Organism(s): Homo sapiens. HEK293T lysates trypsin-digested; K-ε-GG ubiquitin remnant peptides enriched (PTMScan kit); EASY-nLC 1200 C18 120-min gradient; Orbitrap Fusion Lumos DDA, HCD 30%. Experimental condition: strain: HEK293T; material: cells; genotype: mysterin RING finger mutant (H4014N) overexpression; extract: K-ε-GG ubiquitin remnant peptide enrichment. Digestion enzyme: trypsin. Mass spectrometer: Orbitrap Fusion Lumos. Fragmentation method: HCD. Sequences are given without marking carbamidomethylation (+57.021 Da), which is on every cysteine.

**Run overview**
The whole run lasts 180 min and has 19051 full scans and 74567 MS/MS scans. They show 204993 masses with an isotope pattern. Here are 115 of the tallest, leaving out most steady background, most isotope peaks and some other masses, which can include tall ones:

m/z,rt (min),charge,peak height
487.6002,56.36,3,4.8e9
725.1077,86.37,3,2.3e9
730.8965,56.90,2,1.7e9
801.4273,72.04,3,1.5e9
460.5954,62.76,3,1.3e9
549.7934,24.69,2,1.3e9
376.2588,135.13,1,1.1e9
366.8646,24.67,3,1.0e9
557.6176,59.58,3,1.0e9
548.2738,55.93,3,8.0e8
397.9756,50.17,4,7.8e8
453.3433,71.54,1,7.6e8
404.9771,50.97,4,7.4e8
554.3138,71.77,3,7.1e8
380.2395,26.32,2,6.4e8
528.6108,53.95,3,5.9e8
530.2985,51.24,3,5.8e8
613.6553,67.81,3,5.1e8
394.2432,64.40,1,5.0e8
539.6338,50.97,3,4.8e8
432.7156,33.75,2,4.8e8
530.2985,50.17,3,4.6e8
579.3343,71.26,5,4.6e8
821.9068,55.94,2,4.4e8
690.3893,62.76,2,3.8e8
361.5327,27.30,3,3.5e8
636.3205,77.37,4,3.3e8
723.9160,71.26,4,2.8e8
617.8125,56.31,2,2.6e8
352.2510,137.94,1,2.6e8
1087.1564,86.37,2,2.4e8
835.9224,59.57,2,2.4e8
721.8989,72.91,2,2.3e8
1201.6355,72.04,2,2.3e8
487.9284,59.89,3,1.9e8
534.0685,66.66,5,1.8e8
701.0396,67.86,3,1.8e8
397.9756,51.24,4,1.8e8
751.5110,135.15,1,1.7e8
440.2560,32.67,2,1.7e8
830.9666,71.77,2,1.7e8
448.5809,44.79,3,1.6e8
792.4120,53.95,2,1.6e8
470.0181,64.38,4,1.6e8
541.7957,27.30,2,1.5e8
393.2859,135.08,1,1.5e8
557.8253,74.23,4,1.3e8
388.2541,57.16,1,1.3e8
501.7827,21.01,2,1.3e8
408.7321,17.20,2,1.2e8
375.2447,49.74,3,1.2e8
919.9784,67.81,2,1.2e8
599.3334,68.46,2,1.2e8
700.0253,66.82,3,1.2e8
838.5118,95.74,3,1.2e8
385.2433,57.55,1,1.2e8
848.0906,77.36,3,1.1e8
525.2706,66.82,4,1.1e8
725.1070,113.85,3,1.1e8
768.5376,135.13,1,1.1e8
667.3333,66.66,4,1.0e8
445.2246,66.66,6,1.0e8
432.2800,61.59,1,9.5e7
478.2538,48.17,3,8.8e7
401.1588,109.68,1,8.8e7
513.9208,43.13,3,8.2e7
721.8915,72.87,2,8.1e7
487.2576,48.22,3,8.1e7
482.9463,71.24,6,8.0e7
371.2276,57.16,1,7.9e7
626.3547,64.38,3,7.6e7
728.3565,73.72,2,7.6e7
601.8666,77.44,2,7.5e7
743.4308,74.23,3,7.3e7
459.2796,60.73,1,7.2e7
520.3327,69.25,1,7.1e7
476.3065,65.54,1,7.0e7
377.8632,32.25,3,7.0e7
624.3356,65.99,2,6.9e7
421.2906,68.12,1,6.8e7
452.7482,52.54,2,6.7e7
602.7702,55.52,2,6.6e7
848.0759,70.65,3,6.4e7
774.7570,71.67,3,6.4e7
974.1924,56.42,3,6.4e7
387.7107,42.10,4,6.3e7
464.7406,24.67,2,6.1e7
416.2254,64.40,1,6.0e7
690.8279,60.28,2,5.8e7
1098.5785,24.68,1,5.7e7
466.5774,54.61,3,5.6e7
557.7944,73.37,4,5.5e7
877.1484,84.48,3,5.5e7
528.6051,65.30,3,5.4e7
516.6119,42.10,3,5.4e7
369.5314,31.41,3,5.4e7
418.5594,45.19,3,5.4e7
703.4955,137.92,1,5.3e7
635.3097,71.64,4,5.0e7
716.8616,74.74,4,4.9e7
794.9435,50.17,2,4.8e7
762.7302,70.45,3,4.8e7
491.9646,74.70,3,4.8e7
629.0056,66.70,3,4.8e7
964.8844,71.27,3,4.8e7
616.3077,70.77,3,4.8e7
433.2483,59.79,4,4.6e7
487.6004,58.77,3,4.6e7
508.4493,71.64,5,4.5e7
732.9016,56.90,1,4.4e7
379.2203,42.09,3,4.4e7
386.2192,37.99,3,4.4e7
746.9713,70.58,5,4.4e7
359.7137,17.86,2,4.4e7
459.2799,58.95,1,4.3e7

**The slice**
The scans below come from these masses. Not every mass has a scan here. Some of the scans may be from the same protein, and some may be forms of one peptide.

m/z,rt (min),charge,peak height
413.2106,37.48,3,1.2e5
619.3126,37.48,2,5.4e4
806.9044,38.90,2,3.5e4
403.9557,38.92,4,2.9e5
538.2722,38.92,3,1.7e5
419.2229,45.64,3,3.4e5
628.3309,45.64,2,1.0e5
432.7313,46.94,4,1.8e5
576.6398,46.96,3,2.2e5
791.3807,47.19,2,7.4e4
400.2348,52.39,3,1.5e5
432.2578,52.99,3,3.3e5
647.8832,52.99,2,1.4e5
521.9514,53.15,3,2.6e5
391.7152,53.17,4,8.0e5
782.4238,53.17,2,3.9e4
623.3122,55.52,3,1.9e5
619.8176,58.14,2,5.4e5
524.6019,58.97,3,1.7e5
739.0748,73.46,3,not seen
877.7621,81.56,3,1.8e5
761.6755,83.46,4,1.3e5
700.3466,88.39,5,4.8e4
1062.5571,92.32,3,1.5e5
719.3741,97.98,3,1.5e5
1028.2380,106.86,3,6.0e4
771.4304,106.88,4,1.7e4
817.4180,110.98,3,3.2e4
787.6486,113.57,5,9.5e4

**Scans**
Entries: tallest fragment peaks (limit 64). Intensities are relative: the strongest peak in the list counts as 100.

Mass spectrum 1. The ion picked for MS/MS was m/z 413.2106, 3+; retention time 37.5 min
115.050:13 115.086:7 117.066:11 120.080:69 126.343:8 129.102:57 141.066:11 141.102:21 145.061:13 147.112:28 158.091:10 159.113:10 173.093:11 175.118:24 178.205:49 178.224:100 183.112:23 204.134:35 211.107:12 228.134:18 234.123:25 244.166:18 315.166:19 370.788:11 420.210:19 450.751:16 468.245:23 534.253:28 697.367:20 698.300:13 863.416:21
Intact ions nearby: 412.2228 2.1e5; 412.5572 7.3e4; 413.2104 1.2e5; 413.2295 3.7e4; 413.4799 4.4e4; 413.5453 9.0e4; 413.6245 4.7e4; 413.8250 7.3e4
Marked peaks: 147.112 = y1 | 204.134 = y2 | 420.210 = y4 | 534.253 = y5 | 863.416 = y7 | 228.134 = b2 | 129.102 = y1-H2O | 315.166 = y3-H2O | 211.107 = b2-NH3 | 120.080 = immonium F
Peptide matches:
1. LNFSK(gg)NSEGK | 99%

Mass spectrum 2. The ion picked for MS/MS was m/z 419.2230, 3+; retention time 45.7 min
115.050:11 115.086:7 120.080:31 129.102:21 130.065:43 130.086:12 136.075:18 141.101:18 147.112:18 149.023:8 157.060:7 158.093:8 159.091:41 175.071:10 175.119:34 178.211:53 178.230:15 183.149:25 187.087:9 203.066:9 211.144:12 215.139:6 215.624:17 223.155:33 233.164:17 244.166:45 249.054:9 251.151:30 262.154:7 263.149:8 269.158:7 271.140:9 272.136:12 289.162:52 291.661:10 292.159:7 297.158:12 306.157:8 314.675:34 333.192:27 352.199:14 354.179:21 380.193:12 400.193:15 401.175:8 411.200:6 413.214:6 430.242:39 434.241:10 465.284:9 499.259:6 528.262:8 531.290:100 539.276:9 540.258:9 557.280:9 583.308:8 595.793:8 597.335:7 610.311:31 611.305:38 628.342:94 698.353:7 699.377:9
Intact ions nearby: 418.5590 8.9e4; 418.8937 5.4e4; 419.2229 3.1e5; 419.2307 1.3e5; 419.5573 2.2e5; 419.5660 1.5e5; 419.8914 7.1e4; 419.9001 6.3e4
Marked peaks: 175.119 = y1 | 289.162 = y2 | 531.290 = y4 | 628.342 = y5 | 314.675 = y5++ | 699.377 = y6 | 557.280 = b3 | 158.093 = y1-NH3 | 272.136 = y2-NH3 | 400.193 = y3-H2O | 401.175 = y3-NH3 | 354.179 = b2-NH3 | 539.276 = b3-H2O | 540.258 = b3-NH3 | 610.311 = b4-H2O | 183.149 = int. PL-CO | 211.144 = int. PL | 159.091 = immonium W
Peptide matches:
1. QK(gg)WAPLENR | 99%

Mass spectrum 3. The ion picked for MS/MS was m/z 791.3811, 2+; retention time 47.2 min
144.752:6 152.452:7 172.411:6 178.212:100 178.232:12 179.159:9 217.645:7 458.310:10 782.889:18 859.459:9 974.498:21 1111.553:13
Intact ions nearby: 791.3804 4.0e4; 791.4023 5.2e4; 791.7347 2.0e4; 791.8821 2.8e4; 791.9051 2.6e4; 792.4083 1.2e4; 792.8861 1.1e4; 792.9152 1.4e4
Marked peaks: 974.498 = y9 | 1111.553 = y10
Peptide matches:
1. SYGYHINDDGSIIK | 60%
2. another sequence or form | 40%

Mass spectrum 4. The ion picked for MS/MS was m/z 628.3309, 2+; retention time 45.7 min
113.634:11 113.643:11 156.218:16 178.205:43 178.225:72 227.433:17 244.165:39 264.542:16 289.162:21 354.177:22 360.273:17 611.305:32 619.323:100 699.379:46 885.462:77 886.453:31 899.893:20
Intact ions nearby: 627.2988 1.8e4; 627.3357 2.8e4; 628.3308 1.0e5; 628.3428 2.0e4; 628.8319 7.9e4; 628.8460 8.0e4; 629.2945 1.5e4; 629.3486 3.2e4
Marked peaks: 289.162 = y2 | 699.379 = y6 | 885.462 = y7 | 354.177 = b2-NH3 | 611.305 = b4-NH3 | 619.323 = precursor-H2O++
Peptide matches:
1. QK(gg)WAPLENR | 90%

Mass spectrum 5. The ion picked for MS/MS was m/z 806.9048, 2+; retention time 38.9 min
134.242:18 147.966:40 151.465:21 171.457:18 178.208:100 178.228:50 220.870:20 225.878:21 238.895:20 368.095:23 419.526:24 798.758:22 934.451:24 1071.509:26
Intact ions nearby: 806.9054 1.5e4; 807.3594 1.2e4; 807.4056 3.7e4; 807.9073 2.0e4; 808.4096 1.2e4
Marked peaks: 934.451 = y8 | 1071.509 = y9
Peptide matches:
1. IWK(gg)HGECAQTIR | 60%
2. another sequence or form | 40%

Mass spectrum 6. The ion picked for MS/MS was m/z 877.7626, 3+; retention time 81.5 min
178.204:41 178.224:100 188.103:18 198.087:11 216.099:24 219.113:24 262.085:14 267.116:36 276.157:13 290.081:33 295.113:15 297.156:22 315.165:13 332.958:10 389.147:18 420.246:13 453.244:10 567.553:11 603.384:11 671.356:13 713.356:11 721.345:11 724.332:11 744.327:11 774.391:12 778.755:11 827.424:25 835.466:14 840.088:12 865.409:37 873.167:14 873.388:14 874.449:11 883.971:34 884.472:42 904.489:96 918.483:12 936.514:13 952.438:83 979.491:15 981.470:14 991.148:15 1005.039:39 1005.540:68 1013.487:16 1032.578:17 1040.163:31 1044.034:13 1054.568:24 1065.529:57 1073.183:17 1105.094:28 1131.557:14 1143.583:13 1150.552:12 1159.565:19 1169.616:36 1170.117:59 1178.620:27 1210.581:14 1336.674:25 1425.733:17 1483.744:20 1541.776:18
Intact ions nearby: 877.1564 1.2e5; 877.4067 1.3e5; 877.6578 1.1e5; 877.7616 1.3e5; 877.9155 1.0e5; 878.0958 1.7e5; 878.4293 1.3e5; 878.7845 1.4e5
Marked peaks: 420.246 = y4 | 721.345 = y6 | 865.409 = y8 | 952.438 = y9 | 1065.529 = y10 | 1178.620 = y11 | 1336.674 = y13 | 1483.744 = y14 | 216.099 = b2 | 315.165 = b3 | 1150.552 = y21-NH3++ | 198.087 = b2-H2O | 297.156 = b3-H2O | 744.327 = b7-H2O | 188.103 = a2 | 389.147 = int. SWD
Peptide matches:
1. NTVCSLSSGK(gg)FGTLLSGSWDTTAK | 90%

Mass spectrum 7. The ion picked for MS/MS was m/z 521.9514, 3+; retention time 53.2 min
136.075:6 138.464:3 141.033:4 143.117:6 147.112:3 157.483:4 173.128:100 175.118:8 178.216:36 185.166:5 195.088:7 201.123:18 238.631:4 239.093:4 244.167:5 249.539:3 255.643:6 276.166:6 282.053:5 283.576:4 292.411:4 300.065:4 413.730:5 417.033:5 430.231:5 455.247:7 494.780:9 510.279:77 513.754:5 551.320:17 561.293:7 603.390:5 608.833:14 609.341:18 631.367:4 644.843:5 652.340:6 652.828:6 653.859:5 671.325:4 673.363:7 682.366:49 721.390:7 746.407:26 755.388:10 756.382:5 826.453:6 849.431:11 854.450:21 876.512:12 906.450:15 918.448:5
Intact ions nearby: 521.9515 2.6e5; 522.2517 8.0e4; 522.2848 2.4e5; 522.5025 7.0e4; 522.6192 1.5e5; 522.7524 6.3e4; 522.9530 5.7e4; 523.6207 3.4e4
Marked peaks: 175.118 = y1 | 276.166 = y2 | 510.279 = y4 | 255.643 = y4++ | 609.341 = y5 | 746.407 = y6 | 494.780 = y7++ | 551.320 = y8++ | 608.833 = y9++ | 682.366 = y10++ | 455.247 = y10+++ | 201.123 = b2 | 644.843 = b10++ | 673.363 = y10-H2O++ | 173.128 = a2
Peptide matches:
1. SIFDLK(gg)HVPHTR | 99%

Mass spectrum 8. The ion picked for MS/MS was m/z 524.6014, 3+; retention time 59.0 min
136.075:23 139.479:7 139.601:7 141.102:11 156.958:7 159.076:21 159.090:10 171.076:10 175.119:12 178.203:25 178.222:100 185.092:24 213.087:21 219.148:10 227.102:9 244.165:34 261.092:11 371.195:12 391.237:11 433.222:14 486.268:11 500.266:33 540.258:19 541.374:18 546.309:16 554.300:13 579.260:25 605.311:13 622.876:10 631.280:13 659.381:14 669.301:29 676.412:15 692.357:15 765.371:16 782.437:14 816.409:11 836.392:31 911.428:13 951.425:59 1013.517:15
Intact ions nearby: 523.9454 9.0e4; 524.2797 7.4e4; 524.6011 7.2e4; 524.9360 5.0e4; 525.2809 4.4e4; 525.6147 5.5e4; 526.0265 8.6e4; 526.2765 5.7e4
Marked peaks: 244.165 = y2 | 391.237 = y3 | 554.300 = y4 | 1013.517 = y8 | 159.076 = b2 | 136.075 = immonium Y
Peptide matches:
1. SAASK(gg)TMNIYFPK | 90%

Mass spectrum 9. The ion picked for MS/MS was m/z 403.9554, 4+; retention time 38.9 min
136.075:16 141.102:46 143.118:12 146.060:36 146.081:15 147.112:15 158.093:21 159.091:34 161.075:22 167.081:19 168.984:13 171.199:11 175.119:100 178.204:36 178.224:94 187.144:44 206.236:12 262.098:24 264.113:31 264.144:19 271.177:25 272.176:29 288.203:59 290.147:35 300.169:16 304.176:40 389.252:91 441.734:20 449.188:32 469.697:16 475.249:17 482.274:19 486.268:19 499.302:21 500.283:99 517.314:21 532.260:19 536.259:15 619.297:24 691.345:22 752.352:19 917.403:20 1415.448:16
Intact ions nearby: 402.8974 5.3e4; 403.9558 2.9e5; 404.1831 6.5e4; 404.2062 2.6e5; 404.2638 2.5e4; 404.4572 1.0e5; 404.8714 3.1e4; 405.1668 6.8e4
Marked peaks: 175.119 = y1 | 288.203 = y2 | 389.252 = y3 | 517.314 = y4 | 536.259 = y9++ | 300.169 = b2 | 158.093 = y1-NH3 | 271.177 = y2-NH3 | 499.302 = y4-H2O | 500.283 = y4-NH3 | 917.403 = y8-NH3 | 272.176 = a2 | 159.091 = immonium W
Peptide matches:
1. IWK(gg)HGECAQTIR | 99%

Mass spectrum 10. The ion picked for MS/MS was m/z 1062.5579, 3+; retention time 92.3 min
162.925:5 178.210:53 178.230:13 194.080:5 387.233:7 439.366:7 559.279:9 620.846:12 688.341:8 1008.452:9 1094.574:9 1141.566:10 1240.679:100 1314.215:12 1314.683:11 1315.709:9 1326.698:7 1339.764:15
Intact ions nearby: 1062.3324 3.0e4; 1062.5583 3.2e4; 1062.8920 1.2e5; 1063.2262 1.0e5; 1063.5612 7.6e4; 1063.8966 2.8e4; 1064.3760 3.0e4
Marked peaks: 1240.679 = y10 | 620.846 = y10++ | 1339.764 = y11 | 1314.215 = y23++ | 559.279 = b6 | 688.341 = b7-H2O
Peptide matches:
1. ADVTTAFPTLGTDQVSELVPGK(gg)EELNIVK | 50%
2. ADVTTAFPTLGTDQVSELVPGKEELNIVK(gg) | 5%
3. another sequence or form | 45%

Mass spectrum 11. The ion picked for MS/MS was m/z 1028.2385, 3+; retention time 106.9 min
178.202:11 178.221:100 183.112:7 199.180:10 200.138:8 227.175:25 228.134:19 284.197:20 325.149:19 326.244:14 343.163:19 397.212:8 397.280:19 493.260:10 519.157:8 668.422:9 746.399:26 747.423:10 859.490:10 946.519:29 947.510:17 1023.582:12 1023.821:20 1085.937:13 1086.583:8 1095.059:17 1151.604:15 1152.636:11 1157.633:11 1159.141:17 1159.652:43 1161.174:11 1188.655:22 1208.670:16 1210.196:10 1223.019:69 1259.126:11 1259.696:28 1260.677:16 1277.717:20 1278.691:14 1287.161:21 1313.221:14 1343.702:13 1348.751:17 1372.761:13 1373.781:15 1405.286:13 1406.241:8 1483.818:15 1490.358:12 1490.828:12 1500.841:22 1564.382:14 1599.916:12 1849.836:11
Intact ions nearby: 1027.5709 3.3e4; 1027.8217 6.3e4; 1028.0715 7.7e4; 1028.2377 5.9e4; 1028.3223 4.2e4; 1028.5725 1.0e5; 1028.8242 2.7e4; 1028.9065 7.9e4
Marked peaks: 746.399 = y7 | 859.490 = y8 | 946.519 = y9 | 1188.655 = y10 | 1259.696 = y11 | 1372.761 = y12 | 1500.841 = y13 | 1599.916 = y14 | 1095.059 = y20++ | 1151.604 = y21++ | 1287.161 = y24++ | 1343.702 = y25++ | 227.175 = b2 | 326.244 = b3 | 397.280 = b4 | 668.422 = b7 | 1483.818 = b15 | 199.180 = a2 | 284.197 = int. LVA
Peptide matches:
1. LLVALGTLISDDSNAVQLAK(gg)SLGVDSQIK | 99%

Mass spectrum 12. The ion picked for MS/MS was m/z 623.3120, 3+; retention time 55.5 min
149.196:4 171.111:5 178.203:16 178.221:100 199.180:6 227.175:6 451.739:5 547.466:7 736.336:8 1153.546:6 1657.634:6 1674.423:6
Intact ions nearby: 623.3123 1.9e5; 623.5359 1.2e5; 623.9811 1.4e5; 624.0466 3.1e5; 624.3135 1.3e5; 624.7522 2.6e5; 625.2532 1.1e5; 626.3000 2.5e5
Marked peaks: 1153.546 = y10 | 736.336 = y13++ | 171.111 = b2
Peptide matches:
1. AVLITGCDSGFGK(gg)ETAK | 55%
2. another sequence or form | 45%

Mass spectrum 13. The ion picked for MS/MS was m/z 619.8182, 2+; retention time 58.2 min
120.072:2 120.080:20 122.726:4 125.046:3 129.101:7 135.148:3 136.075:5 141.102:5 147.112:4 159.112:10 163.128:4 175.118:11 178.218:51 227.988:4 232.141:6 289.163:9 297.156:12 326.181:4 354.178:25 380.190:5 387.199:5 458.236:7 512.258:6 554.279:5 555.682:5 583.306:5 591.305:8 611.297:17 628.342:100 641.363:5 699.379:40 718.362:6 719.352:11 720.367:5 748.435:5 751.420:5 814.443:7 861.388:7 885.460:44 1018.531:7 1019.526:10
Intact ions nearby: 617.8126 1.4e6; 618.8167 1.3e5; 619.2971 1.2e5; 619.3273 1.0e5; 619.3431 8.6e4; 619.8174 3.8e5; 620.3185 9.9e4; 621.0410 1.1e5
Relative to scan 2, this peptide measures about 17.03 Da lighter. Recurring here: scan 2's y1, y2, y5 and y6.
Marked peaks: 175.118 = y1 | 289.163 = y2 | 628.342 = y5 | 699.379 = y6 | 885.460 = y7 | 354.178 = b2 | 611.297 = b4 | 326.181 = a2 | 512.258 = a3
Peptide matches:
1. (pyro)-QK(gg)WAPLENR | 99%

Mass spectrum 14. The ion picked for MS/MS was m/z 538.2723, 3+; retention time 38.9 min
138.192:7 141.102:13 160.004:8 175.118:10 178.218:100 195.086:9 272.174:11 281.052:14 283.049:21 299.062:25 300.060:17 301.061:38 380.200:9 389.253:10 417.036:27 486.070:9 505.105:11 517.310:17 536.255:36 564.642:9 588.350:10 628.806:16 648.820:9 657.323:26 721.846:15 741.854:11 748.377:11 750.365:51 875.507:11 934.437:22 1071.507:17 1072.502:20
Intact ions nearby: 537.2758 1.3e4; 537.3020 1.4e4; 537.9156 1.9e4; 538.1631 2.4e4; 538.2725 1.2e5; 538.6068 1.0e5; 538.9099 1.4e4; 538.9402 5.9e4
Same neutral mass as scan 9, at another charge and at about the same time. Recurring here: scan 9's y1, y3, y4 and y9++.
Marked peaks: 175.118 = y1 | 389.253 = y3 | 517.310 = y4 | 588.350 = y5 | 748.377 = y6 | 934.437 = y8 | 1071.507 = y9 | 536.255 = y9++ | 657.323 = y10++ | 750.365 = y11++ | 648.820 = y10-NH3++ | 741.854 = y11-NH3++ | 272.174 = a2 | 1072.502 = y9 isotope
Peptide matches:
1. IWK(gg)HGECAQTIR | 99%

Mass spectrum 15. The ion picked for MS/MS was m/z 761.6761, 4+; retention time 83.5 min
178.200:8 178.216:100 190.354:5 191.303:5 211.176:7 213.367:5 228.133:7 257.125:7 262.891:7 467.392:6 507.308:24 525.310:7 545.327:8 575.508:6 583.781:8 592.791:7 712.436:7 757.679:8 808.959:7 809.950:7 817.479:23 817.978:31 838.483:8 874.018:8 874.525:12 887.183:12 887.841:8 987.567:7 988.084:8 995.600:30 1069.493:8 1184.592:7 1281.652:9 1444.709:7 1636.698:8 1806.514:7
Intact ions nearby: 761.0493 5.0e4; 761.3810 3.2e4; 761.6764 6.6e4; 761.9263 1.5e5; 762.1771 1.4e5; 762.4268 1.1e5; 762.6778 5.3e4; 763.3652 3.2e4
Marked peaks: 995.600 = y9 | 507.308 = y13+++ | 817.479 = y14++ | 545.327 = y14+++ | 874.018 = y15++ | 987.567 = y17++ | 1184.592 = b11 | 592.791 = b11++ | 808.959 = y14-NH3++ | 583.781 = b11-H2O++ | 257.125 = int. GAQ | 817.978 = y14++ isotope | 874.525 = y15++ isotope
Peptide matches:
1. EGAQFSSHLINLLNPKGK(gg)PANQLLALR | 35%
2. EGAQFSSHLINLLNPK(gg)GKPANQLLALR | 25%
3. another sequence or form | 40%

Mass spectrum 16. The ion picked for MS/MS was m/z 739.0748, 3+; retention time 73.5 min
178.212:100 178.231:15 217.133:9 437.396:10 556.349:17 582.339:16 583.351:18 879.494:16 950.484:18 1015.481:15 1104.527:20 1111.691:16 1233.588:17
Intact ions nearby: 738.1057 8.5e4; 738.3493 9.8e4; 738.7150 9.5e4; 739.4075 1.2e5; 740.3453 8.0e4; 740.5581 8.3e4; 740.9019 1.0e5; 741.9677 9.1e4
Marked peaks: 1111.691 = y9 | 556.349 = y9++ | 1104.527 = b10
Peptide matches:
1. KEAVTFDQANPTQILGK(gg)LK | 50%
2. KEAVTFDQANPTQILGKLK(gg) | 5%
3. another sequence or form | 45%

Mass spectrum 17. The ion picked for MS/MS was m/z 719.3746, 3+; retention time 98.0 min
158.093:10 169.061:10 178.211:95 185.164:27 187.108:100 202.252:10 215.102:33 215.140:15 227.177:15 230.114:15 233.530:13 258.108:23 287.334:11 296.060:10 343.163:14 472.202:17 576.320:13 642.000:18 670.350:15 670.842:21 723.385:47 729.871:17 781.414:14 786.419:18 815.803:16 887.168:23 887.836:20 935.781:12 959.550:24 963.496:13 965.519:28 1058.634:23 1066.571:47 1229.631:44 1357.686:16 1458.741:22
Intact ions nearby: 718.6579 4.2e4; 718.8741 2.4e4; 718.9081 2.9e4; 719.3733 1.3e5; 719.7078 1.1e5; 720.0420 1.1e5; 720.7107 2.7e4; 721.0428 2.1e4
Marked peaks: 576.320 = y5 | 723.385 = y6 | 965.519 = y7 | 1066.571 = y8 | 1229.631 = y9 | 1357.686 = y10 | 1458.741 = y11 | 729.871 = y11++ | 786.419 = y12++ | 215.102 = b2 | 343.163 = b3 | 472.202 = b4 | 670.350 = y10-H2O++ | 670.842 = y10-NH3++ | 781.414 = b7-H2O | 187.108 = a2 | 215.140 = int. LT | 227.177 = int. LL | 230.114 = int. TQ | 258.108 = int. QE
Peptide matches:
1. DVQELLTQYTK(gg)FAQMVK | 99%

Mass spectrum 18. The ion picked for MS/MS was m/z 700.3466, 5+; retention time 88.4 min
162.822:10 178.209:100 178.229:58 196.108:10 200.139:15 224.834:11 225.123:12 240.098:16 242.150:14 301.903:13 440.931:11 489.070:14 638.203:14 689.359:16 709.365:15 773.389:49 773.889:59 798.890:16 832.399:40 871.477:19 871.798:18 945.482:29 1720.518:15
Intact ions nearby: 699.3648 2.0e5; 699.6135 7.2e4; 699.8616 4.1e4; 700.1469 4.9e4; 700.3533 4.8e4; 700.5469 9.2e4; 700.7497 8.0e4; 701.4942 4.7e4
Marked peaks: 832.399 = y7 | 945.482 = y8 | 689.359 = y12++ | 773.389 = y14++ | 240.098 = b2-H2O | 773.889 = y14++ isotope
Peptide matches:
1. EQPYHPPDIK(gg)PLYCVPASMTLLFQESGHK picked at isotope +1 | 60%
2. another sequence or form | 40%

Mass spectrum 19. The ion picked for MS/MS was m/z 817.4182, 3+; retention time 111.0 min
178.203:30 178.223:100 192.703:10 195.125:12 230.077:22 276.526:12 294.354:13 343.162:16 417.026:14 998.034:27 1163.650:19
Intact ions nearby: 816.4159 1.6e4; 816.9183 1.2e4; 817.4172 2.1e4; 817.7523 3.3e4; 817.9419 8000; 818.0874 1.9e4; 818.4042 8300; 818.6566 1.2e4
Marked peaks: 1163.650 = y9 | 230.077 = b2 | 343.162 = b3
Peptide matches:
1. NDLNPMFLDQVAK(gg)FIIDNTK | 55%
2. another sequence or form | 45%

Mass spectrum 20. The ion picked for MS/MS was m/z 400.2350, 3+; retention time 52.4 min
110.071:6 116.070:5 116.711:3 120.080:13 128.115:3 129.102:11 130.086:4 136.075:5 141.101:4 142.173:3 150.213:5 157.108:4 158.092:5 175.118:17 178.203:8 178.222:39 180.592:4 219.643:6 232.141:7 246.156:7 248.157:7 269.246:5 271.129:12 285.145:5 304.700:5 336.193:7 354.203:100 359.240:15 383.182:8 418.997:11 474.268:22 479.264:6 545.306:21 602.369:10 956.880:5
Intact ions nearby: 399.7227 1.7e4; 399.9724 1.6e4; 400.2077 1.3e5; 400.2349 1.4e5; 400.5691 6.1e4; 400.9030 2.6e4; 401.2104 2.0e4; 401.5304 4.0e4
Marked peaks: 175.118 = y1 | 246.156 = y2 | 359.240 = y3 | 474.268 = y4 | 545.306 = y5 | 157.108 = y1-H2O | 158.092 = a2
Peptide matches:
1. QGK(gg)LLADLAR | 95%

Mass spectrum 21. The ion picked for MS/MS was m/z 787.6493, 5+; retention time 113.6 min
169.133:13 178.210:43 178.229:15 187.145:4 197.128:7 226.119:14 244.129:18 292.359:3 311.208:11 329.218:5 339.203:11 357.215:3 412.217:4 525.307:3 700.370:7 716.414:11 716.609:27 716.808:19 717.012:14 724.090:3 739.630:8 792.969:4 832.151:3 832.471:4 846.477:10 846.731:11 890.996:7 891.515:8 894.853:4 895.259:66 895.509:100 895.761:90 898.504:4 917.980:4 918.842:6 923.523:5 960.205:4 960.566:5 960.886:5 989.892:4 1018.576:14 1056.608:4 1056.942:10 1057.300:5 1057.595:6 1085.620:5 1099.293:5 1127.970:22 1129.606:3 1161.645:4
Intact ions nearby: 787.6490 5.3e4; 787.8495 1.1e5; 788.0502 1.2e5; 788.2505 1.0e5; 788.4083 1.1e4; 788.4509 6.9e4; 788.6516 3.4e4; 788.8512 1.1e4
Marked peaks: 700.370 = y7 | 1085.620 = y11 | 832.471 = y16++ | 846.477 = y23+++ | 1018.576 = y29+++ | 1127.970 = y32+++ | 244.129 = b3 | 357.215 = b4 | 226.119 = b3-H2O | 339.203 = b4-H2O | 329.218 = a4
Peptide matches:
1. AATIPVSQISTIAGSKLKEIFDKIHSLLSGKPVQSGGR | 60%
2. another sequence or form | 40%

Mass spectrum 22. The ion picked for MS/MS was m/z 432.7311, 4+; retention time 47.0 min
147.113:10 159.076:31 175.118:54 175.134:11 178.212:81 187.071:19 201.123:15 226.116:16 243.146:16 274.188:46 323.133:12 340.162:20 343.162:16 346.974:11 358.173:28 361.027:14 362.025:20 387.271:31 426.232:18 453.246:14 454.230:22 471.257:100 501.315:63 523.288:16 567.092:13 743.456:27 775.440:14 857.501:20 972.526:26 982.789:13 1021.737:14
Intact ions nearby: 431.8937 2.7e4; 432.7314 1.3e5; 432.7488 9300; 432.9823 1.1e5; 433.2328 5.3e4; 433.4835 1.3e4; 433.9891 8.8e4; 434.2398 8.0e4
Marked peaks: 175.118 = y1 | 274.188 = y2 | 387.271 = y3 | 501.315 = y4 | 743.456 = y5 | 857.501 = y6 | 972.526 = y7 | 243.146 = b2 | 358.173 = b3 | 471.257 = b4 | 226.116 = b2-NH3 | 340.162 = b3-H2O | 453.246 = b4-H2O | 454.230 = b4-NH3 | 159.076 = int. DA-CO | 187.071 = int. DA | 343.162 = int. NDL
Peptide matches:
1. KNDLVDADNK(gg)NLVR | 99%

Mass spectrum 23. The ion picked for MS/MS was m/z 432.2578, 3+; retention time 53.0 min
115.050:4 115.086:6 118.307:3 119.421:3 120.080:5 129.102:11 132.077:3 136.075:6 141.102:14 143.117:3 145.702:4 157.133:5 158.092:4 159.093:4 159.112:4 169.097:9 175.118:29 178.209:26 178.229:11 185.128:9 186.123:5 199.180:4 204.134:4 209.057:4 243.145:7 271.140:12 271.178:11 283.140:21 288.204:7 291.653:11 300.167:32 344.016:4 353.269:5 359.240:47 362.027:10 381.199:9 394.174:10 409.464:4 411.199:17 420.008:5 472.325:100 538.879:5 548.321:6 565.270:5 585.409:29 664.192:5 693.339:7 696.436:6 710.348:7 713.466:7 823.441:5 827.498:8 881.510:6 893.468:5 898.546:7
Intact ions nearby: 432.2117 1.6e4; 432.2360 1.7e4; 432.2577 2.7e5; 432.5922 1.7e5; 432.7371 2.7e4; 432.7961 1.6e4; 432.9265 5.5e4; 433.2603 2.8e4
Marked peaks: 175.118 = y1 | 288.204 = y2 | 359.240 = y3 | 472.325 = y4 | 585.409 = y5 | 713.466 = y6 | 827.498 = y7 | 898.546 = y8 | 300.167 = b2 | 291.653 = b5++ | 710.348 = b6 | 823.441 = b7 | 158.092 = y1-NH3 | 271.178 = y2-NH3 | 696.436 = y6-NH3 | 881.510 = y8-NH3 | 283.140 = b2-NH3 | 565.270 = b5-NH3 | 693.339 = b6-NH3 | 141.102 = int. PA-CO | 157.133 = int. LA-CO | 169.097 = int. PA | 185.128 = int. LA | 411.199 = int. PANQ
Peptide matches:
1. GK(gg)PANQLLALR | 99%

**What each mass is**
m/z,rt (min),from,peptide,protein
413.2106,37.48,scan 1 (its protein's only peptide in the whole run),LNFSK(gg)NSEGK,PPIL2 (rests on one peptide)
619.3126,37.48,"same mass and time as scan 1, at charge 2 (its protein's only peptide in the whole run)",LNFSK(gg)NSEGK,PPIL2 (rests on one peptide)
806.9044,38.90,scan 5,IWK(gg)HGECAQTIR (uncertain),"PLAA, if the peptide is right"
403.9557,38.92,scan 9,IWK(gg)HGECAQTIR,PLAA
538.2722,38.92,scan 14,IWK(gg)HGECAQTIR,PLAA
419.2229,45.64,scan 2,QK(gg)WAPLENR,WDR73
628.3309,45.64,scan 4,QK(gg)WAPLENR,WDR73
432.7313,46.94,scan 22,KNDLVDADNK(gg)NLVR,EIF2D
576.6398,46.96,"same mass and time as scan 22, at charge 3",KNDLVDADNK(gg)NLVR,EIF2D
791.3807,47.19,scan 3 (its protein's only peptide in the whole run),SYGYHINDDGSIIK (uncertain),"STPG2, if the peptide is right (rests on one peptide)"
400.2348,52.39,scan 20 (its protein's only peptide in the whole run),QGK(gg)LLADLAR,NMRAL1 (rests on one peptide)
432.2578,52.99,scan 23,GK(gg)PANQLLALR,PLAA
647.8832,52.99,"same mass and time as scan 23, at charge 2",GK(gg)PANQLLALR,PLAA
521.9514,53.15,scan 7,SIFDLK(gg)HVPHTR,WDR73
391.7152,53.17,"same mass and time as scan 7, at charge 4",SIFDLK(gg)HVPHTR,WDR73
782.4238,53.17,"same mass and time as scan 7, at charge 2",SIFDLK(gg)HVPHTR,WDR73
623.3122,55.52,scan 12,AVLITGCDSGFGK(gg)ETAK (uncertain),"HSD11B2, if the peptide is right"
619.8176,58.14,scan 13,(pyro)-QK(gg)WAPLENR,WDR73
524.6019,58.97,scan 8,SAASK(gg)TMNIYFPK,PLAA
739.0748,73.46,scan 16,KEAVTFDQANPTQILGK(gg)LK (uncertain),"PLAA, if the peptide is right"
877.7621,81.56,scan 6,NTVCSLSSGK(gg)FGTLLSGSWDTTAK,PLAA
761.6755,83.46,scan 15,EGAQFSSHLINLLNPKGK(gg)PANQLLALR (only a guess),"PLAA, if the peptide is right"
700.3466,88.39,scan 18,EQPYHPPDIK(gg)PLYCVPASMTLLFQESGHK picked at isotope +1 (uncertain),"EIF2D, if the peptide is right"
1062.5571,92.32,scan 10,ADVTTAFPTLGTDQVSELVPGK(gg)EELNIVK (uncertain),"EIF2D, if the peptide is right"
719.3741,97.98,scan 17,DVQELLTQYTK(gg)FAQMVK,SRP54
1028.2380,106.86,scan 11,LLVALGTLISDDSNAVQLAK(gg)SLGVDSQIK,PLAA
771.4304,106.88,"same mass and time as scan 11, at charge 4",LLVALGTLISDDSNAVQLAK(gg)SLGVDSQIK,PLAA
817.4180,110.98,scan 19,NDLNPMFLDQVAK(gg)FIIDNTK (uncertain),"PLAA, if the peptide is right"
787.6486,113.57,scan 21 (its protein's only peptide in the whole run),AATIPVSQISTIAGSKLKEIFDKIHSLLSGKPVQSGGR (uncertain),"GLE1, if the peptide is right (rests on one peptide)"

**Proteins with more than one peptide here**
- Scans 2, 4, 7 and 13: 2 peptides of Integrator complex assembly factor WDR73 (WDR73, Q6P4I2). These scans cover residues 85-96 and 207-215 of its 378 residues.
- Scans 6, 8, 9, 11, 14 and 23: 5 peptides of Phospholipase A-2-activating protein (PLAA, Q9Y263). These scans cover residues 113-136, 257-268, 525-537, 651-661 and 745-773 of its 795 residues. Scans 5, 15, 16 and 19 may belong here too.